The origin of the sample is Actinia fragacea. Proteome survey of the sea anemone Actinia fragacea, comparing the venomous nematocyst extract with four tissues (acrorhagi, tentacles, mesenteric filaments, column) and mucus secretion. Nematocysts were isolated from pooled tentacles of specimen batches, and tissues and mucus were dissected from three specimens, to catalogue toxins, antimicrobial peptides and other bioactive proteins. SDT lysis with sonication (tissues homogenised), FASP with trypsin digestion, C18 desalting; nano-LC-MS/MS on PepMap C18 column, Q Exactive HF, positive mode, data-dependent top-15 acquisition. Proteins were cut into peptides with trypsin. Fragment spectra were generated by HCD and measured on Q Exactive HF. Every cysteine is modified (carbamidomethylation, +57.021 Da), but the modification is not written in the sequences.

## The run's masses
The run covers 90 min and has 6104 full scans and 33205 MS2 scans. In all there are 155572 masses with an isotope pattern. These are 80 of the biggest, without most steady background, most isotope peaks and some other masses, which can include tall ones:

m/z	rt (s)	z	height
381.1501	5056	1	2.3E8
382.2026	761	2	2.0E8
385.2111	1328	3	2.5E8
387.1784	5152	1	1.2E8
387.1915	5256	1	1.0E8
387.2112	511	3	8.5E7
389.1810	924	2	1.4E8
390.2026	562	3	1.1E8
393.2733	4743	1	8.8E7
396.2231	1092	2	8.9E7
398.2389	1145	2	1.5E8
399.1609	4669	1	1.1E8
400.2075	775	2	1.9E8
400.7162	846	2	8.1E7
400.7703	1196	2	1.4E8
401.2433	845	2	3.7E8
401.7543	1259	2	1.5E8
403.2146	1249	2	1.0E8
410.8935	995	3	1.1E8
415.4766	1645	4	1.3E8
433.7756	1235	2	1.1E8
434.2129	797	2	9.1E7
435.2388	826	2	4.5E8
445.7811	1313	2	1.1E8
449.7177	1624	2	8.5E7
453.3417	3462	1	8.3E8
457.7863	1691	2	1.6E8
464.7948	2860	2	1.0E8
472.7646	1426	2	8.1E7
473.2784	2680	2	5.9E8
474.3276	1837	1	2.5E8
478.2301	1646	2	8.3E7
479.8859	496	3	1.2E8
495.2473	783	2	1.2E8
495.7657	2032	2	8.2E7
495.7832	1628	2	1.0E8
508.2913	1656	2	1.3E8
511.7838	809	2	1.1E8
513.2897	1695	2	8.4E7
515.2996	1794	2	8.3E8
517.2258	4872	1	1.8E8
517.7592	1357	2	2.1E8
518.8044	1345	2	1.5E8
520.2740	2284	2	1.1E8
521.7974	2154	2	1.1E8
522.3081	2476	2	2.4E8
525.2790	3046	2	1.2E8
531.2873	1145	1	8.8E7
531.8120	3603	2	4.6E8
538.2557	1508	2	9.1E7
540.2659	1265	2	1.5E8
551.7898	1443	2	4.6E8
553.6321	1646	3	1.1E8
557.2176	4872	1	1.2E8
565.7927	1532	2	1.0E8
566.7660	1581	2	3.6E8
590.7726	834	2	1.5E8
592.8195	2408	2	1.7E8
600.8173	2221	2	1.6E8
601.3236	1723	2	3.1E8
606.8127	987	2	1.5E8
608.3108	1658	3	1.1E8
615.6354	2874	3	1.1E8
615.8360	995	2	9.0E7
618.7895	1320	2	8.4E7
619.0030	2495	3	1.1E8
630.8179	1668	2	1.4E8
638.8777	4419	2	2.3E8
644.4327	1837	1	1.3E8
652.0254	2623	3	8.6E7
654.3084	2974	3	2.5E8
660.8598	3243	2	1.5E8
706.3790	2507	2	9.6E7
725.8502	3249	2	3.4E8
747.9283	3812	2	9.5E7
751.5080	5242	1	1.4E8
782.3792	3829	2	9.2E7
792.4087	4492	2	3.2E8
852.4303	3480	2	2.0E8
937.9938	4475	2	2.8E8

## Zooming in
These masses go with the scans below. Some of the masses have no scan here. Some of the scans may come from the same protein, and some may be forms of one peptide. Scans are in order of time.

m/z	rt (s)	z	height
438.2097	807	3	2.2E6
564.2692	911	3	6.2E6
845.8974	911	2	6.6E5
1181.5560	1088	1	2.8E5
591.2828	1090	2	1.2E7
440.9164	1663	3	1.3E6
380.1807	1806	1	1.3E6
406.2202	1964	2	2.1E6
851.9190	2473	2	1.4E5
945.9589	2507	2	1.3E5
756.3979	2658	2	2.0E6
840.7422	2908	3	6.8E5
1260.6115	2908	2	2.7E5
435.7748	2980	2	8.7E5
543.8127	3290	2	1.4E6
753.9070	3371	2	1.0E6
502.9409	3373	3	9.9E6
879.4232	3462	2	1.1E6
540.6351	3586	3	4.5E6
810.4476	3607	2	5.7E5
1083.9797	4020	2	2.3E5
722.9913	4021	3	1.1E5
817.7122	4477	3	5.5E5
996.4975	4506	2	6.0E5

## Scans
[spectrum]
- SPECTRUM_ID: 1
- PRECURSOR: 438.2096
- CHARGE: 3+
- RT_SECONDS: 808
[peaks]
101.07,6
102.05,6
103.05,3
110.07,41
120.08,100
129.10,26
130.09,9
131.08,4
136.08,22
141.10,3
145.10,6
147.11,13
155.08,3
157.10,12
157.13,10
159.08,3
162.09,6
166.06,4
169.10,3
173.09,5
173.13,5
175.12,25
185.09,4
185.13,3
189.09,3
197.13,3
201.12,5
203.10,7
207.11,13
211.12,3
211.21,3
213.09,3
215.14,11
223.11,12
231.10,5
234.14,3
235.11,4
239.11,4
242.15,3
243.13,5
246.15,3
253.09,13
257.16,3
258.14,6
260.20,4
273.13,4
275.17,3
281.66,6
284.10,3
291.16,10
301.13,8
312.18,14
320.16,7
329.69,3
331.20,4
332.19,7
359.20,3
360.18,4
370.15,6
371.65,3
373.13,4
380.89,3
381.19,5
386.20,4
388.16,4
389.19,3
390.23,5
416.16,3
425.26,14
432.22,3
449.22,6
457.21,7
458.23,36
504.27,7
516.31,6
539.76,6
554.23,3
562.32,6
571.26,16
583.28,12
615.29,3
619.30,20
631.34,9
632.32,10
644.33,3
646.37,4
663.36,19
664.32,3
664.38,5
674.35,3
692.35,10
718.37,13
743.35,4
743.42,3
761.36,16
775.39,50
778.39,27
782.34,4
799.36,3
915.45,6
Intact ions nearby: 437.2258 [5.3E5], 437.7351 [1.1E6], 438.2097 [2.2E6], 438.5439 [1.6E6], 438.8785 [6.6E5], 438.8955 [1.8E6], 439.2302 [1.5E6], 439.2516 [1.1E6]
What each peak is: y1 at 175.12; y2 at 312.18; y3 at 425.26; y4 at 562.32; y4²⁺ at 281.66; y5 at 663.36; y5²⁺ at 332.19; y6 at 778.39; y7 at 915.45; y7²⁺ at 458.23; y8²⁺ at 539.76; y8³⁺ at 360.18; y9²⁺ at 583.28; y9³⁺ at 389.19; b2 at 235.11; y6-NH3 at 761.36; y7-H2O²⁺ at 449.22; a2 at 207.11; internal TH-CO at 211.12; internal TH at 239.11; internal HD at 253.09; internal YH-CO at 273.13; internal YH at 301.13; internal SYH-H2O at 370.15; internal SYH at 388.16; internal YHD at 416.16; immonium H at 110.07; immonium F at 120.08; immonium Y at 136.08
Call: FSYHDTHLHR (prob. 99%)
Protein: Catalase (LOC116300772, A0A6P8IFP3, Actinia tenebrosa)

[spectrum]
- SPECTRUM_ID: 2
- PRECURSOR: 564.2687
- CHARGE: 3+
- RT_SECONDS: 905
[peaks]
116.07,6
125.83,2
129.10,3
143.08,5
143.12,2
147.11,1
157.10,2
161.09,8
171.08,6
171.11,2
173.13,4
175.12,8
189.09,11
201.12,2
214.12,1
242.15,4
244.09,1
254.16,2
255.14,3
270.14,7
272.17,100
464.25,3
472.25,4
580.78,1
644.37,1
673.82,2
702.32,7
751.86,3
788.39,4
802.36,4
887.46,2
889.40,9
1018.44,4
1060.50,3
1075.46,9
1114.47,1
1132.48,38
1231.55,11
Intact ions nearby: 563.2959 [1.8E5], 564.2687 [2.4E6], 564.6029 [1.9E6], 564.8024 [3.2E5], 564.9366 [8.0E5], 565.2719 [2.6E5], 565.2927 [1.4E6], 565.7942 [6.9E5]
What each peak is: y1 at 175.12; y2 at 272.17; y11²⁺ at 580.78; y13²⁺ at 673.82; y14²⁺ at 702.32; y15²⁺ at 751.86; b2 at 189.09; y2-H2O at 254.16; y2-NH3 at 255.14; b2-H2O at 171.08; b3-H2O at 270.14; a2 at 161.09; internal VG-CO at 129.10; internal VG at 157.10; internal TV-CO at 173.13; internal TV at 201.12; internal VGG at 214.12; internal GGE at 244.09; internal DTVR at 472.25
Call: STVGGESGSADTVRDPR (prob. 90%)
Protein: Catalase (LOC116300772, A0A6P8IFP3, Actinia tenebrosa)

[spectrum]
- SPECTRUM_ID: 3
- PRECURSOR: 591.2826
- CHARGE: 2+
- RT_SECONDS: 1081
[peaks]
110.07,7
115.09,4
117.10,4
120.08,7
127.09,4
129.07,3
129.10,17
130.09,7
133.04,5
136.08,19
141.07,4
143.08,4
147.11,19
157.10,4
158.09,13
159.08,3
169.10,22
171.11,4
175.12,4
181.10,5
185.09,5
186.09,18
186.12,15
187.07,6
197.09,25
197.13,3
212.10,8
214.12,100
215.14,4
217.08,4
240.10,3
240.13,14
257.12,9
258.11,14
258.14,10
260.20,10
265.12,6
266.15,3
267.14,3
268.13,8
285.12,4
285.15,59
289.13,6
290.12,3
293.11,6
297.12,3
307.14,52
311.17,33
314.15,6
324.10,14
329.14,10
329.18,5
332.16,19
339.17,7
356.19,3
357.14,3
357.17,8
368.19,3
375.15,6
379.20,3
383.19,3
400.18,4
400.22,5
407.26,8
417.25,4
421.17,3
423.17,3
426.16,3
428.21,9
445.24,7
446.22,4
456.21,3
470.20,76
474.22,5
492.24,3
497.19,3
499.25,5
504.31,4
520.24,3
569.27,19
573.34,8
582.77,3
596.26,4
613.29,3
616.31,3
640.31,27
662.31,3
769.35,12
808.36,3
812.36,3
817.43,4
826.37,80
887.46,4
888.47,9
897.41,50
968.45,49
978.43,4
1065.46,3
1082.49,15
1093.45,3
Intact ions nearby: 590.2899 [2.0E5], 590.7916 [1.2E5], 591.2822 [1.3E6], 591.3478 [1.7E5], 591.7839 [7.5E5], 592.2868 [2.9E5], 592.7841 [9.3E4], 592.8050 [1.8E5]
What each peak is: y1 at 147.11; y2 at 307.14; y3 at 470.20; y4 at 569.27; y5 at 640.31; y6 at 769.35; y7 at 826.37; y8 at 897.41; y9 at 968.45; y10 at 1082.49; b2 at 214.12; b3 at 285.15; b4 at 356.19; b7 at 613.29; y1-H2O at 129.10; y1-NH3 at 130.09; y2-H2O at 289.13; y2-NH3 at 290.12; y7-H2O at 808.36; y10-NH3 at 1065.46; b2-NH3 at 197.09; b3-H2O at 267.14; b3-NH3 at 268.13; b4-NH3 at 339.17; b7-NH3 at 596.26; a2 at 186.12; prec-NH3²⁺ at 582.77; internal AA-CO at 115.09; internal AG at 129.07; internal AA at 143.08; internal NA-CO at 158.09; internal GE-CO at 159.08; internal AV at 171.11; internal NA at 186.09; internal GE at 187.07; internal AGE-H2O at 240.10; internal NAA at 257.12; internal AGE at 258.11; internal YC at 324.10; internal AAGE at 329.14; internal GEAV at 357.17; internal VYC at 423.17; immonium C(cam) at 133.04; immonium Y at 136.08
Call: VNAAGEAVYCK (prob. 99%)
Protein: Catalase (LOC116300772, A0A6P8IFP3, Actinia tenebrosa)

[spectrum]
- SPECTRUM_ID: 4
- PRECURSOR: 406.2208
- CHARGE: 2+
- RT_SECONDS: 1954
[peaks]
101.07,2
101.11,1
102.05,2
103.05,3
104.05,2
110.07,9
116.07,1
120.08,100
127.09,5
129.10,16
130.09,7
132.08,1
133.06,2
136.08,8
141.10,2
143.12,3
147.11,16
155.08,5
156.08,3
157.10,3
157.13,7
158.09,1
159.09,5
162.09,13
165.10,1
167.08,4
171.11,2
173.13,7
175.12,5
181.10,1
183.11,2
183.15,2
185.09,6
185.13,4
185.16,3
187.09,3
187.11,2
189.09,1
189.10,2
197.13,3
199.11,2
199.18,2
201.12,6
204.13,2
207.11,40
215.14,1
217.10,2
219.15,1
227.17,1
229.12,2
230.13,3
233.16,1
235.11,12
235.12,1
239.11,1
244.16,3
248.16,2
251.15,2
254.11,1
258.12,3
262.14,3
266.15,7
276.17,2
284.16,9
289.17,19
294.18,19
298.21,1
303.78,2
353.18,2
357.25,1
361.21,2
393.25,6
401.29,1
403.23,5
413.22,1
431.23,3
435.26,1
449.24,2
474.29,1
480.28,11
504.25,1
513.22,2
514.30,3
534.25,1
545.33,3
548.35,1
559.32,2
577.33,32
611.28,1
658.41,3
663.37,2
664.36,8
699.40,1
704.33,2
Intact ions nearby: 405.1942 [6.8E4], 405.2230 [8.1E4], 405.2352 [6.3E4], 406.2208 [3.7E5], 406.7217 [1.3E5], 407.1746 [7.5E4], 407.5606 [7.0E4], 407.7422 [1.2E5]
What each peak is: y1 at 147.11; y2 at 294.18; y3 at 393.25; y4 at 480.28; y5 at 577.33; y5²⁺ at 289.17; y6 at 664.36; b2 at 235.11; y1-H2O at 129.10; y1-NH3 at 130.09; y2-H2O at 276.17; y5-H2O at 559.32; b2-H2O at 217.10; a2 at 207.11; internal SP-CO at 157.10; internal SP-H2O at 167.08; internal SP at 185.09; internal SV at 187.11; internal PSV-H2O at 266.15; internal PSV at 284.16; internal PSVF at 431.23; immonium K at 101.11; immonium F at 120.08
Call: FSPSVFK (prob. 99%)
Protein: Catalase (LOC116300772, A0A6P8IFP3, Actinia tenebrosa)

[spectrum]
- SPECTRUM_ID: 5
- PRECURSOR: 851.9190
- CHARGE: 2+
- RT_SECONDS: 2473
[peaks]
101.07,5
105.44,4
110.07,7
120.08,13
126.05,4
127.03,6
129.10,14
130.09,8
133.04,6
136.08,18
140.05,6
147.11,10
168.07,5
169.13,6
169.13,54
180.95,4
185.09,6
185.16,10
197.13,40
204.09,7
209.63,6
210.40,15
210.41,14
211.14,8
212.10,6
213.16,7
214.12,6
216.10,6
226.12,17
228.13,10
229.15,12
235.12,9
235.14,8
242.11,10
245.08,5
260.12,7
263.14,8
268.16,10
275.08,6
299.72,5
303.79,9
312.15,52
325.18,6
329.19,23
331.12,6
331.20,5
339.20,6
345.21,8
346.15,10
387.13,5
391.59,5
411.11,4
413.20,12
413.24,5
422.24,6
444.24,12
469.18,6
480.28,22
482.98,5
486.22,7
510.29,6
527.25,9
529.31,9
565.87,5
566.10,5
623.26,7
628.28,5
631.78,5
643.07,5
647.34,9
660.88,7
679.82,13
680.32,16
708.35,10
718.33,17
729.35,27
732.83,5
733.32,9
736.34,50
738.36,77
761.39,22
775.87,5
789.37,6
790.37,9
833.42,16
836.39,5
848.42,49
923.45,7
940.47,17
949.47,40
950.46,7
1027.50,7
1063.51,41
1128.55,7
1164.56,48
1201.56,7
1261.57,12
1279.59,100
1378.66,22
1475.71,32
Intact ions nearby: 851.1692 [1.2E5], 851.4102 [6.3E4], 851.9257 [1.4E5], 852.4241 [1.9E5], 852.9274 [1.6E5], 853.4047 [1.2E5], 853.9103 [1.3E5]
What each peak is: y3 at 329.19; y5 at 529.31; y7 at 761.39; y8 at 848.42; y9 at 949.47; y10 at 1063.51; y11 at 1164.56; y12 at 1279.59; y13 at 1378.66; y14 at 1475.71; y14²⁺ at 738.36; b3 at 228.13; b4 at 325.18; y12-H2O at 1261.57; y12-NH3²⁺ at 631.78; y14-H2O²⁺ at 729.35; internal GIP at 268.16; internal PVD at 312.15; internal DTN at 331.12; internal PVDT at 413.20; internal PVDTN at 527.25
Call: GGIPVDTNTSTMTVGPR (prob. 99%)
Protein: Catalase (LOC116300772, A0A6P8IFP3, Actinia tenebrosa)

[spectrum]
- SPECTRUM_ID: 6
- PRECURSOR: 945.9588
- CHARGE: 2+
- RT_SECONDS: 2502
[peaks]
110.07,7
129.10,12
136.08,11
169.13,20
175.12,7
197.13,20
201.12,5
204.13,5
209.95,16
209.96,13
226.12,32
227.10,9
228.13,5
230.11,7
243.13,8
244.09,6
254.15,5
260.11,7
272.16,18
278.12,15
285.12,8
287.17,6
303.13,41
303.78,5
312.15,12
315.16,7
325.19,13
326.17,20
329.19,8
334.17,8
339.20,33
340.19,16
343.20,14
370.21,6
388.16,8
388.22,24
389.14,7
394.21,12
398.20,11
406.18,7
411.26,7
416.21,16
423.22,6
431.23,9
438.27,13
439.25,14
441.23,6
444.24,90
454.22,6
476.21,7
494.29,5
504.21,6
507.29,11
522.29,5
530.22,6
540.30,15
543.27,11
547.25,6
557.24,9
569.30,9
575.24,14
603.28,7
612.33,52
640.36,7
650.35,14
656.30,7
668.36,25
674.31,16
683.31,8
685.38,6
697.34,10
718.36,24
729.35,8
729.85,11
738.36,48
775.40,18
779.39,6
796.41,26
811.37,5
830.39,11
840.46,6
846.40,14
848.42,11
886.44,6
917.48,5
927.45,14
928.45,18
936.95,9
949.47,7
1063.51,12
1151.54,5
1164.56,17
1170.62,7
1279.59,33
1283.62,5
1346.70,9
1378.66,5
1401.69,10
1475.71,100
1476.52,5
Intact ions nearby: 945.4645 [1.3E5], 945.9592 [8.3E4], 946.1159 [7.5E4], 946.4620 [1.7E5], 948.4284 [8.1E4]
Compared with scan 5, the neutral mass is about 188.08 Da heavier. The peaks in common include that scan's y8, y9, y10, y11, y12, y13, y14 and y14²⁺. Shifted by that mass: that scan's b3 to 416.21 (b5 here).
What each peak is: y1 at 175.12; y3 at 329.19; y8 at 848.42; y9 at 949.47; y10 at 1063.51; y11 at 1164.56; y12 at 1279.59; y13 at 1378.66; y14 at 1475.71; y14²⁺ at 738.36; b4 at 303.13; b5 at 416.21; b7 at 612.33; y14-H2O²⁺ at 729.35; y14-NH3²⁺ at 729.85; y18-H2O²⁺ at 886.44; b4-H2O at 285.12; b5-H2O at 398.20; a5 at 388.22; prec-H2O²⁺ at 936.95; internal GGI at 228.13; internal VGP at 254.15; internal PVD at 312.15; internal SGGI at 315.16; internal GGIP at 325.19
Call: TSGGIPVDTNTSTMTVGPR (prob. 99%)
Protein: Catalase (LOC116300772, A0A6P8IFP3, Actinia tenebrosa)

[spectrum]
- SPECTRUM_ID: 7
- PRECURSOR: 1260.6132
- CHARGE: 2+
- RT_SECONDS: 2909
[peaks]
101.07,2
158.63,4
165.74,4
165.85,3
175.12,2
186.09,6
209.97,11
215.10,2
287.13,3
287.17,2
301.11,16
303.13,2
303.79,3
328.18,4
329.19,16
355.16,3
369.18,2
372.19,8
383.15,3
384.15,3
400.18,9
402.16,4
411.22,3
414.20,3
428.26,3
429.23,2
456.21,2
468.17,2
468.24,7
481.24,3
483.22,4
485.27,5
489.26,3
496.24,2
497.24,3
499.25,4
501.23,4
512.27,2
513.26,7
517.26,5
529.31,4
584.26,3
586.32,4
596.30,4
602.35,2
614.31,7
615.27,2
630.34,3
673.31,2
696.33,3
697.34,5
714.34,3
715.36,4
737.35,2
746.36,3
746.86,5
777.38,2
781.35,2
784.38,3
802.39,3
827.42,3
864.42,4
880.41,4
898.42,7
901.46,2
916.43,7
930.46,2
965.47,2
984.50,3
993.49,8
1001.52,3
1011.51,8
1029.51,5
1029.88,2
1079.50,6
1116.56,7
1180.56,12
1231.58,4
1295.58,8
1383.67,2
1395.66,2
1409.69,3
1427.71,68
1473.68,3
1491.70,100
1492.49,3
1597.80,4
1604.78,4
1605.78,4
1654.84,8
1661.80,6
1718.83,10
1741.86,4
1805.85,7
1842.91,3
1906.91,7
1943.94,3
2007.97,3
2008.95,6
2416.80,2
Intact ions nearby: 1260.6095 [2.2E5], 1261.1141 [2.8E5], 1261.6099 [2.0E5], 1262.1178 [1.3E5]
Relative to scan 6, the neutral mass is about 629.31 Da heavier. Shared peaks include that scan's y1 and y3. Moved by the same mass: that scan's y13 to 2007.97 (y20 here).
What each peak is: y1 at 175.12; y3 at 329.19; y4 at 428.26; y5 at 529.31; y7 at 777.38; y8 at 864.42; y9 at 965.47; y10 at 1079.50; y11 at 1180.56; y12 at 1295.58; y14 at 1491.70; y14²⁺ at 746.36; y15 at 1604.78; y16 at 1661.80; y17 at 1718.83; y18 at 1805.85; y19 at 1906.91; y20 at 2007.97; b2 at 186.09; b3 at 301.11; b4 at 400.18; b5 at 513.26; b6 at 614.31; b7 at 715.36; b8 at 802.39; b10 at 916.43; b11 at 1029.51; y5-NH3 at 512.27; y9-CH4SO at 901.46; y11-CH4SO at 1116.56; y12-CH4SO at 1231.58; y14-CH4SO at 1427.71; y14-H2O at 1473.68; y14-H2O²⁺ at 737.35; y16-CH4SO at 1597.80; y18-CH4SO at 1741.86; y19-CH4SO at 1842.91; b4-NH3 at 383.15; b5-NH3 at 496.24; b6-H2O at 596.30; b7-H2O at 697.34; b8-H2O at 784.38; b10-H2O at 898.42; b11-H2O at 1011.51; a4 at 372.19; a5 at 485.27; a11 at 1001.52; internal DV at 215.10; internal NTS at 303.13; internal DVL at 328.18; internal DVLT at 429.23; immonium Q at 101.07; y14²⁺ isotope at 746.86; y15 isotope at 1605.78; y20 isotope at 2008.95
Call: GQDVLTTSGGIPVDTNTSTM[+15.9949]TVGPR (prob. 99%)
Protein: Catalase (LOC116300772, A0A6P8IFP3, Actinia tenebrosa)

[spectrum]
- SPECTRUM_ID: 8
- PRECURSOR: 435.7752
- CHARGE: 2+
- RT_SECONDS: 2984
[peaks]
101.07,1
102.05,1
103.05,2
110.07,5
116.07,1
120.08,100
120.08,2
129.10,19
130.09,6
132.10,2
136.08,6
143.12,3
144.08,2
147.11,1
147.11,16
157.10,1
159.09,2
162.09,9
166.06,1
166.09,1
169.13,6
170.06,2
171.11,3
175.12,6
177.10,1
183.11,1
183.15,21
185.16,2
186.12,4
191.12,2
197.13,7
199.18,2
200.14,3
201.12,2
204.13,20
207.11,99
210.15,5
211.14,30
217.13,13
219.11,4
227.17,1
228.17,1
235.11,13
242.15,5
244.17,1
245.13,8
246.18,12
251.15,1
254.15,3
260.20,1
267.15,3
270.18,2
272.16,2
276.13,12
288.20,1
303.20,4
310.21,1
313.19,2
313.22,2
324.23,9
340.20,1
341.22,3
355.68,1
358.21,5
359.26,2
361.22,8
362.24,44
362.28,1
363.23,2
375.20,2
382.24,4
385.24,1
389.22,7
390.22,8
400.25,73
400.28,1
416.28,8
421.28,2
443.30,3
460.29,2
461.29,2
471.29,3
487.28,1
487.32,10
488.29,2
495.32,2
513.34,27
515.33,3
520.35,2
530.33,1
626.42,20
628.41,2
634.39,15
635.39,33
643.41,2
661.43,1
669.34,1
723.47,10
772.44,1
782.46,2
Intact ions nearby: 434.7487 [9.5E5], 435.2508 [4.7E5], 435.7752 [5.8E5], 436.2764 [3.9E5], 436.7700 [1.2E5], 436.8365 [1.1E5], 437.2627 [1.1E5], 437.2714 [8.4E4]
What each peak is: y1 at 147.11; y2 at 204.13; y3 at 303.20; y4 at 400.25; y5 at 513.34; y6 at 626.42; y7 at 723.47; y7²⁺ at 362.24; b2 at 245.13; b3 at 358.21; b4 at 471.29; y1-H2O at 129.10; y1-NH3 at 130.09; y2-H2O at 186.12; y4-H2O at 382.24; b3-H2O at 340.20; a2 at 217.13; a4 at 443.30; internal VG at 157.10; internal PV-CO at 169.13; internal PL-CO at 183.15; internal PV at 197.13; internal LI-CO at 199.18; internal PL at 211.14; internal LI at 227.17; internal PVG at 254.15; internal IPV at 310.21; internal PLI at 324.23; internal PLIP at 421.28; internal PLIPV at 520.35; immonium F at 120.08
Call: FPLIPVGK (prob. 99%)
Protein: Catalase (LOC116300772, A0A6P8IFP3, Actinia tenebrosa)

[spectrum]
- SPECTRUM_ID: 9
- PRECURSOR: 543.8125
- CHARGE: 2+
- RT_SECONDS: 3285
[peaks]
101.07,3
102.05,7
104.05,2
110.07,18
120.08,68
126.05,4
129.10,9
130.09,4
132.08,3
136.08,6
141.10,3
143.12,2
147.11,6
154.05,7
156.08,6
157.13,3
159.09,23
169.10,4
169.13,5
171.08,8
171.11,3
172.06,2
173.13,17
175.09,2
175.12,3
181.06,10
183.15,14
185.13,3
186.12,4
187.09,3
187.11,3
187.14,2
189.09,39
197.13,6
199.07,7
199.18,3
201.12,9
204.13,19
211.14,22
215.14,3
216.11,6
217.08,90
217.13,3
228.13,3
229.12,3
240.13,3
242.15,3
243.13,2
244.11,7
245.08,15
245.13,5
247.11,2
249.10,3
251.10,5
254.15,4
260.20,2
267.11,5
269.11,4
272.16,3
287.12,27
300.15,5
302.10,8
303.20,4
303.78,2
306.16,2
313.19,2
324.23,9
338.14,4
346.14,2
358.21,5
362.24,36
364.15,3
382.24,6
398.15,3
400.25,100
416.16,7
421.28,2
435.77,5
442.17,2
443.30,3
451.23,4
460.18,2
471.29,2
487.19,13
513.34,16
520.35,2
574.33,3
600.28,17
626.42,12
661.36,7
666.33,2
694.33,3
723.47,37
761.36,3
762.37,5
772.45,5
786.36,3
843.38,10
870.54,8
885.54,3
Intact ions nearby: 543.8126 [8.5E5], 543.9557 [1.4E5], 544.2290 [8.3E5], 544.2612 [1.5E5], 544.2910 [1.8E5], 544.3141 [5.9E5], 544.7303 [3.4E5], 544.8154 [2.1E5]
Relative to scan 8, the neutral mass is about 216.07 Da heavier. Shared peaks include scan 8's y1, y2, y3, y4, y5, y6, y7 and y7²⁺.
What each peak is: y1 at 147.11; y2 at 204.13; y3 at 303.20; y4 at 400.25; y5 at 513.34; y6 at 626.42; y7 at 723.47; y7²⁺ at 362.24; y8 at 870.54; y8²⁺ at 435.77; b2 at 217.08; b3 at 364.15; y1-H2O at 129.10; y1-NH3 at 130.09; y2-H2O at 186.12; y2-NH3 at 187.11; y4-H2O at 382.24; b2-H2O at 199.07; b3-H2O at 346.14; a2 at 189.09; internal PV-CO at 169.13; internal PL-CO at 183.15; internal PV at 197.13; internal PL at 211.14; internal FP-CO at 217.13; internal FP at 245.13; internal PVG at 254.15; internal PLI at 324.23; internal FPL at 358.21; internal PLIP at 421.28; internal FPLI at 471.29; internal PLIPV at 520.35; immonium E at 102.05; immonium F at 120.08
Call: SEFPLIPVGK (prob. 99%)
Protein: Catalase (LOC116300772, A0A6P8IFP3, Actinia tenebrosa)

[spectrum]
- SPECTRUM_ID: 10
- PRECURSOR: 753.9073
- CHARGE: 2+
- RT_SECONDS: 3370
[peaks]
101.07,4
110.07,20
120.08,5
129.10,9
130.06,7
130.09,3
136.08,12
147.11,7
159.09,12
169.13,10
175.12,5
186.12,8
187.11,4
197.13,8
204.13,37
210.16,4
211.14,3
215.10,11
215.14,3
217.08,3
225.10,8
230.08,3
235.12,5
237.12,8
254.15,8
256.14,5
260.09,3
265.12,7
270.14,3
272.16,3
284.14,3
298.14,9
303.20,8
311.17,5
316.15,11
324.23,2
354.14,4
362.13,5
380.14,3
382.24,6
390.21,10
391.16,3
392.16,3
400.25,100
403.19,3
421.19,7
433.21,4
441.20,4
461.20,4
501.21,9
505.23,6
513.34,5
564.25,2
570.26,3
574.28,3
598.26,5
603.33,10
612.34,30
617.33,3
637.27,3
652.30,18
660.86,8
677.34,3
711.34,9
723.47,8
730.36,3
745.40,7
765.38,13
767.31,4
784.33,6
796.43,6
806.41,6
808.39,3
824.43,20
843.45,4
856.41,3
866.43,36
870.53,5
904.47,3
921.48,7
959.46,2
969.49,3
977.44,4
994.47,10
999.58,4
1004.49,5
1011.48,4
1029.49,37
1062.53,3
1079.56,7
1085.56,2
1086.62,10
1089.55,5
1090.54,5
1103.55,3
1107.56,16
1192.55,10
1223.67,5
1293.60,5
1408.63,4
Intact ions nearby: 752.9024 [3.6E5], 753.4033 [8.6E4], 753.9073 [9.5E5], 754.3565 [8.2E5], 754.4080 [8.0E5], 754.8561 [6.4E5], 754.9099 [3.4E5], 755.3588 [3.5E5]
Compared with scan 9, this peptide measures about 420.19 Da heavier. The peaks in common include scan 9's y1, y2, y3, y4, y5, y7 and y8. Shifted by that mass: scan 9's b2 to 637.27 (b5 here), b3 to 784.33 (b6 here).
What each peak is: y1 at 147.11; y2 at 204.13; y3 at 303.20; y4 at 400.25; y5 at 513.34; y7 at 723.47; y8 at 870.53; y9 at 999.58; y10 at 1086.62; y11 at 1223.67; y11²⁺ at 612.34; y12²⁺ at 660.86; b2 at 284.14; b3 at 421.19; b5 at 637.27; b6 at 784.33; b7²⁺ at 441.20; b8 at 994.47; b9 at 1107.56; y1-H2O at 129.10; y1-NH3 at 130.09; y2-H2O at 186.12; y2-NH3 at 187.11; y4-H2O at 382.24; y11-H2O²⁺ at 603.33; b3-H2O at 403.19; b9-H2O at 1089.55; a2 at 256.14; a9 at 1079.56; prec-NH3²⁺ at 745.40; internal PV-CO at 169.13; internal PV at 197.13; internal PL at 211.14; internal SE at 217.08; internal HS at 225.10; internal PH at 235.12; internal PVG at 254.15; internal PLI at 324.23; internal HSE at 354.14; internal SEFP at 461.20; internal HSEF at 501.21; internal PHSEF at 598.26; immonium H at 110.07; immonium F at 120.08; immonium W at 159.09
Call: WPHSEFPLIPVGK (prob. 99%)
Protein: Catalase (LOC116300772, A0A6P8IFP3, Actinia tenebrosa)

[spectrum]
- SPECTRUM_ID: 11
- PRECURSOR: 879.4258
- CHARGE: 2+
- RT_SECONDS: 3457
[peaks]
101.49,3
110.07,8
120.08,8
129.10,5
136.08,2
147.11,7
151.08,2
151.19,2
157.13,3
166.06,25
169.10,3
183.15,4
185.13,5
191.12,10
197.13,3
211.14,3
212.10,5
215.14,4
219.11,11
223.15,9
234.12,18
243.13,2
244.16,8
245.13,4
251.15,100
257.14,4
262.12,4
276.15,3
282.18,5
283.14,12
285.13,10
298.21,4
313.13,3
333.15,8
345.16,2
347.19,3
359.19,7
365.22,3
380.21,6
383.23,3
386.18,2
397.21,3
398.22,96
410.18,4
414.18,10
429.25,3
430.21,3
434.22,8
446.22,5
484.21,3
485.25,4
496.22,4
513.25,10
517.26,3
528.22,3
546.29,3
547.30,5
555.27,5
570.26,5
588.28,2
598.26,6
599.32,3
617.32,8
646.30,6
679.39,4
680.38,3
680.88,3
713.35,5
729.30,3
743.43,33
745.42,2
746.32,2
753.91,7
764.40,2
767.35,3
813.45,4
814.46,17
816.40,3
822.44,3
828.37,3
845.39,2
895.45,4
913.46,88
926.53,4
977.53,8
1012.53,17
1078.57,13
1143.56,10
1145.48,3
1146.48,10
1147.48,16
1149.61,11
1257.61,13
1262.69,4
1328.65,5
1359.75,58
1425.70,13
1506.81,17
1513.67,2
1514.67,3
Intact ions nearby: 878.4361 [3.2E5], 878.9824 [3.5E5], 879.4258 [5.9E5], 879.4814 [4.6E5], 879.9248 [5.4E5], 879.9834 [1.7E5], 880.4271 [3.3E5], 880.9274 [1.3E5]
What each peak is: y1 at 147.11; y3 at 359.19; y4 at 446.22; y5 at 517.26; y6 at 646.30; y8 at 816.40; y9 at 913.46; y10 at 1012.53; y11 at 1143.56; y12 at 1257.61; y13 at 1328.65; y14 at 1425.70; y14²⁺ at 713.35; b2 at 219.11; b3 at 333.15; b4 at 430.21; b7 at 746.32; b8 at 845.39; y1-H2O at 129.10; y9-H2O at 895.45; b5-NH3 at 484.21; b6-NH3 at 598.26; b7-NH3 at 729.30; b8-NH3 at 828.37; a2 at 191.12; internal NPA at 283.14; internal NMV at 345.16; internal PGIE at 397.21; internal PANM at 414.18; internal PANMV at 513.25; internal PGIEAS at 555.27; immonium F at 120.08
Call: AFNPANMVPGIEASPDK (prob. 99%)
Protein: Catalase (LOC116300772, A0A6P8IFP3, Actinia tenebrosa)

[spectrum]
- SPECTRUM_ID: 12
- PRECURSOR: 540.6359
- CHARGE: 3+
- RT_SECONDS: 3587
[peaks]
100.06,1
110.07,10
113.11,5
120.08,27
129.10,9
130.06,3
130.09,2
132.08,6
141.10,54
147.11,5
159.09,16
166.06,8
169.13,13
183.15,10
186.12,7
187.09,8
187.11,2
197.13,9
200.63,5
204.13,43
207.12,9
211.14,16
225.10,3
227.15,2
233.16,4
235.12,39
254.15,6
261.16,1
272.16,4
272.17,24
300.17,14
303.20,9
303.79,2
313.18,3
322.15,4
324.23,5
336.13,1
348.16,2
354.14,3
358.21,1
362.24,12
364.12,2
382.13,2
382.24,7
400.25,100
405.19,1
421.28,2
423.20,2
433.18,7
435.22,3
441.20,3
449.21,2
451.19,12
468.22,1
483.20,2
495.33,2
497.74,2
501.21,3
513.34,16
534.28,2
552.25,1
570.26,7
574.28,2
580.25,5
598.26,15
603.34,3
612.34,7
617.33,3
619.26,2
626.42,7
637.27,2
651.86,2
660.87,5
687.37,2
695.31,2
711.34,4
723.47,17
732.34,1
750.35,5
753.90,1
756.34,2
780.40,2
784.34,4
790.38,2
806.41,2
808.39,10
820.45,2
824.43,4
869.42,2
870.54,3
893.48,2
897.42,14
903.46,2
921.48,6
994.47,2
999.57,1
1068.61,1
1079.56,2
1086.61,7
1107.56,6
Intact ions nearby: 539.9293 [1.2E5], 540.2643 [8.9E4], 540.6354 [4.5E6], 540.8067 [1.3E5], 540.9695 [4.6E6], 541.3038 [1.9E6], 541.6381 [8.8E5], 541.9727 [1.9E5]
Relative to scan 10, the neutral mass is about 113.09 Da heavier. Shared peaks include that scan's y4, y5, y7, y8, y9, y10, y11²⁺ and y12²⁺. Moved by the same mass, divided by the ion's charge: scan 10's b3 to 534.28 (b4 here), b5 to 750.35 (b6 here), b6 to 897.42 (b7 here), b7²⁺ to 497.74 (b8²⁺ here), b8 to 1107.56 (b9 here).
What each peak is: y1 at 147.11; y2 at 204.13; y3 at 303.20; y4 at 400.25; y4²⁺ at 200.63; y5 at 513.34; y6 at 626.42; y7 at 723.47; y7²⁺ at 362.24; y8 at 870.54; y9 at 999.57; y10 at 1086.61; y11²⁺ at 612.34; y12²⁺ at 660.87; y13²⁺ at 753.90; b2 at 300.17; b4 at 534.28; b6 at 750.35; b7 at 897.42; b7²⁺ at 449.21; b8 at 994.47; b8²⁺ at 497.74; b9 at 1107.56; y1-H2O at 129.10; y1-NH3 at 130.09; y2-H2O at 186.12; y2-NH3 at 187.11; y4-H2O at 382.24; y10-H2O at 1068.61; y11-H2O²⁺ at 603.34; y12-H2O²⁺ at 651.86; b6-H2O at 732.34; a2 at 272.17; a7 at 869.42; a9 at 1079.56; internal PV-CO at 169.13; internal PL-CO at 183.15; internal PV at 197.13; internal PH-CO at 207.12; internal PL at 211.14; internal HS at 225.10; internal PH at 235.12; internal PVG at 254.15; internal PHS at 322.15; internal PLI at 324.23; internal HSE-H2O at 336.13; internal HSE at 354.14; internal FPL at 358.21; internal PLIP at 421.28; internal PHSE at 451.19; internal HSEF at 501.21; internal PHSEF at 598.26; internal PHSEFP at 695.31; immonium H at 110.07; immonium F at 120.08; immonium W at 159.09
Call: IWPHSEFPLIPVGK (prob. 99%)
Protein: Catalase (LOC116300772, A0A6P8IFP3, Actinia tenebrosa)

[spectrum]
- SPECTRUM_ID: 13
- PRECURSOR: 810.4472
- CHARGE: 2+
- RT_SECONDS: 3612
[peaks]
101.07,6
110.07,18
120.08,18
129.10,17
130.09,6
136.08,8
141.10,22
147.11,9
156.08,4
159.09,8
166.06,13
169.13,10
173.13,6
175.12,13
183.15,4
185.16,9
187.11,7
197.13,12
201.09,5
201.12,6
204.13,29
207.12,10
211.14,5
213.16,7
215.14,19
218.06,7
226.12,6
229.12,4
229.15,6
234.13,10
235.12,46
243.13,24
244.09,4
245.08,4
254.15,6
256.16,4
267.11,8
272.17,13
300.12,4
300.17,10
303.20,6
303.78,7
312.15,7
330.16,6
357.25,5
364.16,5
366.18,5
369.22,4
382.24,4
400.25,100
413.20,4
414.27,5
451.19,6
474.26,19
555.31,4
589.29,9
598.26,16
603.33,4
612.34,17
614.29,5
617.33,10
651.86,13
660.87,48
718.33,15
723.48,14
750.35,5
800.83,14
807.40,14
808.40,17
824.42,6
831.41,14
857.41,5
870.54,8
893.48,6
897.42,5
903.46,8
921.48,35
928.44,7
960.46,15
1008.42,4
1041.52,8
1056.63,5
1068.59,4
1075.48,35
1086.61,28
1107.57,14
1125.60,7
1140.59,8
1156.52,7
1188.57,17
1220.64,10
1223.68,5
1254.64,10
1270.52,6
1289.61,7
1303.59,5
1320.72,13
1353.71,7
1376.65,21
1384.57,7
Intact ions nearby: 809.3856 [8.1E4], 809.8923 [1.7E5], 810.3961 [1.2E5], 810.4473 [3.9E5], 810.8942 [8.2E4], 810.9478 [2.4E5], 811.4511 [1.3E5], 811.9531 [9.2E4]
The same neutral mass as scan 12, at another charge and at about the same time. Shared peaks include that scan's y2, y3, y4, y7, y8, y10, y11²⁺ and y12²⁺.
What each peak is: y1 at 147.11; y2 at 204.13; y3 at 303.20; y4 at 400.25; y7 at 723.48; y8 at 870.54; y10 at 1086.61; y11 at 1223.68; y11²⁺ at 612.34; y12 at 1320.72; y12²⁺ at 660.87; b2 at 300.17; b6 at 750.35; b7 at 897.42; b9 at 1107.57; b10 at 1220.64; y1-H2O at 129.10; y1-NH3 at 130.09; y2-NH3 at 187.11; y4-H2O at 382.24; y11-H2O²⁺ at 603.33; y12-H2O²⁺ at 651.86; a2 at 272.17; internal PVG at 254.15; internal PHSE at 451.19; internal PHSEF at 598.26; immonium H at 110.07; immonium F at 120.08; immonium W at 159.09
Call: IWPHSEFPLIPVGK (prob. 99%)
Protein: Catalase (LOC116300772, A0A6P8IFP3, Actinia tenebrosa)

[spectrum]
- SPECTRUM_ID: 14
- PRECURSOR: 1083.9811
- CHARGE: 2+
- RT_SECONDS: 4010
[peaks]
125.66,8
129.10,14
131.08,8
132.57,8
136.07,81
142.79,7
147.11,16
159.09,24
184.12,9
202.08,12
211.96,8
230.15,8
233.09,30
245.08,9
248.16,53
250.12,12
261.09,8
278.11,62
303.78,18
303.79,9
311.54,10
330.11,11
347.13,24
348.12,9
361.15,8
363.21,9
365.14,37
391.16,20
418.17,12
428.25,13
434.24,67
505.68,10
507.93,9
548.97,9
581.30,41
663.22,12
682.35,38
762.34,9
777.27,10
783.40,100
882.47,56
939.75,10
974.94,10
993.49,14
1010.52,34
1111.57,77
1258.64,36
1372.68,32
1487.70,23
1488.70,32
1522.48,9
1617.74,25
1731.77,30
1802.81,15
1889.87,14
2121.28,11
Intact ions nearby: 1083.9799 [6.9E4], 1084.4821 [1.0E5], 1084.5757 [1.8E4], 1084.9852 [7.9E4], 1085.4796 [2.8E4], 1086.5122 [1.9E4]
What each peak is: y1 at 147.11; y2 at 248.16; y3 at 434.24; y4 at 581.30; y5 at 682.35; y6 at 783.40; y7 at 882.47; y8 at 1010.52; y9 at 1111.57; y10 at 1258.64; y11 at 1372.68; y12 at 1487.70; y14 at 1731.77; y15 at 1802.81; b2 at 278.11; b3 at 365.14; y1-H2O at 129.10; y2-H2O at 230.15; y8-NH3 at 993.49; b2-NH3 at 261.09; b3-H2O at 347.13; b3-NH3 at 348.12; b4-H2O at 418.17; b6-NH3 at 663.22; b7-H2O at 777.27; a2 at 250.12; internal NS at 202.08; internal DE at 245.08; immonium Y at 136.07; immonium W at 159.09; y12 isotope at 1488.70
Call: YNSADEDNFTQVTTFWTK (prob. 99%)
Protein: Catalase (LOC116300772, A0A6P8IFP3, Actinia tenebrosa)

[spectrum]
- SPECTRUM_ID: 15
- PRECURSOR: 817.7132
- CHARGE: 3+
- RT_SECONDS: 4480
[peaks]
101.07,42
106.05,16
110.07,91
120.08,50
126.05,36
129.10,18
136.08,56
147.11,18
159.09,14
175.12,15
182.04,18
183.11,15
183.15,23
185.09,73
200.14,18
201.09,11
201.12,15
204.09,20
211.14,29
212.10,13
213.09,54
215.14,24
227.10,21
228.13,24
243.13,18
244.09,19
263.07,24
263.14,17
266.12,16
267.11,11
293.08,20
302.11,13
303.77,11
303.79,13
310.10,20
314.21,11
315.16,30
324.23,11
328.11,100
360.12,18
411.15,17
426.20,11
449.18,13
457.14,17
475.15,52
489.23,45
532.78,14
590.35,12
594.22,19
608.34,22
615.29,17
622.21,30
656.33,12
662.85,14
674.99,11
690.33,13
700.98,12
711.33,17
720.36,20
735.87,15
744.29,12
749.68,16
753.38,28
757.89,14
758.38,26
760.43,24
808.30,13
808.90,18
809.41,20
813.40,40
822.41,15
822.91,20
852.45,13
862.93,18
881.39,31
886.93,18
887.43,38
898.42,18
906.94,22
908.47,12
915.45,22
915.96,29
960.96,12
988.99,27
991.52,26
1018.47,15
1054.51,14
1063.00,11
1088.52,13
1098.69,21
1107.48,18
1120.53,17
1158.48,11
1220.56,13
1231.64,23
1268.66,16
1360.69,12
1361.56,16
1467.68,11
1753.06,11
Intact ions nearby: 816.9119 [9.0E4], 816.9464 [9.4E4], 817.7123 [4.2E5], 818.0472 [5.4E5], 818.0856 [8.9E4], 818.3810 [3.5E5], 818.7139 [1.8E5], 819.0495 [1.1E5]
What each peak is: y1 at 106.05; y8 at 898.42; y9 at 1054.51; y11 at 1268.66; y14²⁺ at 822.41; y15²⁺ at 915.45; y16²⁺ at 988.99; b2 at 213.09; b3 at 328.11; b4 at 475.15; b5 at 622.21; b6 at 808.30; y3-H2O at 315.16; y8-NH3 at 881.39; y14-H2O²⁺ at 813.40; y15-NH3²⁺ at 906.94; b3-H2O at 310.10; b4-CH4SO at 411.15; b4-H2O at 457.14; a2 at 185.09; a5 at 594.22; internal PDM[+15.9949] at 360.12; internal FWD at 449.18; immonium Q at 101.07; immonium H at 110.07; immonium F at 120.08; immonium W at 159.09; y14²⁺ isotope at 822.91; y15²⁺ isotope at 915.96
Call: DPDM[+15.9949]FWDFITLRPETTHQVS (prob. 90%)
Protein: Catalase (LOC116300772, A0A6P8IFP3, Actinia tenebrosa)

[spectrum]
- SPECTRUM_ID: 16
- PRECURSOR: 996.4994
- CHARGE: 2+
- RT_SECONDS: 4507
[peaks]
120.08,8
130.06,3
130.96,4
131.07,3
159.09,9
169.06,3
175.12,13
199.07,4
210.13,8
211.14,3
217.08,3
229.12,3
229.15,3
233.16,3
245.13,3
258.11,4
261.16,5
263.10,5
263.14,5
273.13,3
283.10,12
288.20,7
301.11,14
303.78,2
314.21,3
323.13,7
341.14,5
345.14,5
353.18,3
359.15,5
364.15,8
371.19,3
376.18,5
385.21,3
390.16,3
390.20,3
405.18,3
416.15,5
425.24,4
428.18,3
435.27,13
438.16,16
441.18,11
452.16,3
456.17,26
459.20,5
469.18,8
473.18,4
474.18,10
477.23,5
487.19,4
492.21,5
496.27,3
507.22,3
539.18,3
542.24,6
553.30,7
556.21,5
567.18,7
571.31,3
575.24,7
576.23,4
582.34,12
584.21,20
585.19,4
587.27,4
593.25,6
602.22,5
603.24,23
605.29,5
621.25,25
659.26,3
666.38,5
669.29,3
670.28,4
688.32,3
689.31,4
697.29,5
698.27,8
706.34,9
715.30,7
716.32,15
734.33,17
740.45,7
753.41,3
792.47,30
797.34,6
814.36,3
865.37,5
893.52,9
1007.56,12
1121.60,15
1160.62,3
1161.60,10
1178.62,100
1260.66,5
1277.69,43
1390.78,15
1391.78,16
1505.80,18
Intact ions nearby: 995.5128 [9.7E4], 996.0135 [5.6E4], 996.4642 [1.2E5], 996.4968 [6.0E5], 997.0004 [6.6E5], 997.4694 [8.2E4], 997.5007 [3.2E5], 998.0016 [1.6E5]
What each peak is: y1 at 175.12; y2 at 288.20; y3 at 435.27; y4 at 582.34; y6 at 792.47; y7 at 893.52; y8 at 1007.56; y9 at 1121.60; y10 at 1178.62; y11 at 1277.69; y12 at 1390.78; y13 at 1505.80; b3 at 301.11; b4 at 487.19; b5 at 602.22; b6 at 715.30; b7 at 814.36; y10-H2O at 1160.62; y10-NH3 at 1161.60; y11-NH3 at 1260.66; b2-H2O at 169.06; b3-H2O at 283.10; b4-H2O at 469.18; b5-H2O at 584.21; b5-NH3 at 585.19; b6-H2O at 697.29; b6-NH3 at 698.27; b7-NH3 at 797.34; a4 at 459.20; internal PI at 211.14; internal DL at 229.12; internal IF-CO at 233.16; internal IF at 261.16; internal DLVG at 385.21; internal NWD at 416.15; internal GNWD at 473.18; immonium F at 120.08; immonium W at 159.09; y12 isotope at 1391.78
Call: EGNWDLVGNNTPIFFIR (prob. 99%)
Protein: Catalase (LOC116300772, A0A6P8IFP3, Actinia tenebrosa)

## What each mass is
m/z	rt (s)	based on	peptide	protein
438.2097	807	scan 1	FSYHDTHLHR	Catalase (A0A6P8IFP3)
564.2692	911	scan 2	STVGGESGSADTVRDPR	Catalase (A0A6P8IFP3)
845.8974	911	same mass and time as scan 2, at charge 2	STVGGESGSADTVRDPR	Catalase (A0A6P8IFP3)
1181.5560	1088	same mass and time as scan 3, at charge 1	VNAAGEAVYCK	Catalase (A0A6P8IFP3)
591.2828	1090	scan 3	VNAAGEAVYCK	Catalase (A0A6P8IFP3)
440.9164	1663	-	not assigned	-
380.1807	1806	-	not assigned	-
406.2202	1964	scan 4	FSPSVFK	Catalase (A0A6P8IFP3)
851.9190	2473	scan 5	GGIPVDTNTSTMTVGPR	Catalase (A0A6P8IFP3)
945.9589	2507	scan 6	TSGGIPVDTNTSTMTVGPR	Catalase (A0A6P8IFP3)
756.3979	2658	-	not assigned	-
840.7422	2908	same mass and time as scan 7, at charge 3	GQDVLTTSGGIPVDTNTSTM[+15.9949]TVGPR	Catalase (A0A6P8IFP3)
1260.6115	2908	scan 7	GQDVLTTSGGIPVDTNTSTM[+15.9949]TVGPR	Catalase (A0A6P8IFP3)
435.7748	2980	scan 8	FPLIPVGK	Catalase (A0A6P8IFP3)
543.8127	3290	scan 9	SEFPLIPVGK	Catalase (A0A6P8IFP3)
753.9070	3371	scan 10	WPHSEFPLIPVGK	Catalase (A0A6P8IFP3)
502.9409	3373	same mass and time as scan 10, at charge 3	WPHSEFPLIPVGK	Catalase (A0A6P8IFP3)
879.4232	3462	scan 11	AFNPANMVPGIEASPDK	Catalase (A0A6P8IFP3)
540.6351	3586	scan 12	IWPHSEFPLIPVGK	Catalase (A0A6P8IFP3)
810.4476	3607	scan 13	IWPHSEFPLIPVGK	Catalase (A0A6P8IFP3)
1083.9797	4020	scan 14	YNSADEDNFTQVTTFWTK	Catalase (A0A6P8IFP3)
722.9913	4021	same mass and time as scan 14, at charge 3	YNSADEDNFTQVTTFWTK	Catalase (A0A6P8IFP3)
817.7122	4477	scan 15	DPDM[+15.9949]FWDFITLRPETTHQVS	Catalase (A0A6P8IFP3)
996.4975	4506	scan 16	EGNWDLVGNNTPIFFIR	Catalase (A0A6P8IFP3)

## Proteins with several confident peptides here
- Scans 1, 2, 3, 4, 5, 6, 7, 8, 9, 10, 11, 12, 13, 14, 15 and 16: 15 peptides of Catalase (LOC116300772, A0A6P8IFP3, Actinia tenebrosa). These scans cover residues 20-44, 111-127, 137-153, 175-194, 220-230, 299-312, 330-346, 353-362, 414-420 and 428-445 of its 509 residues.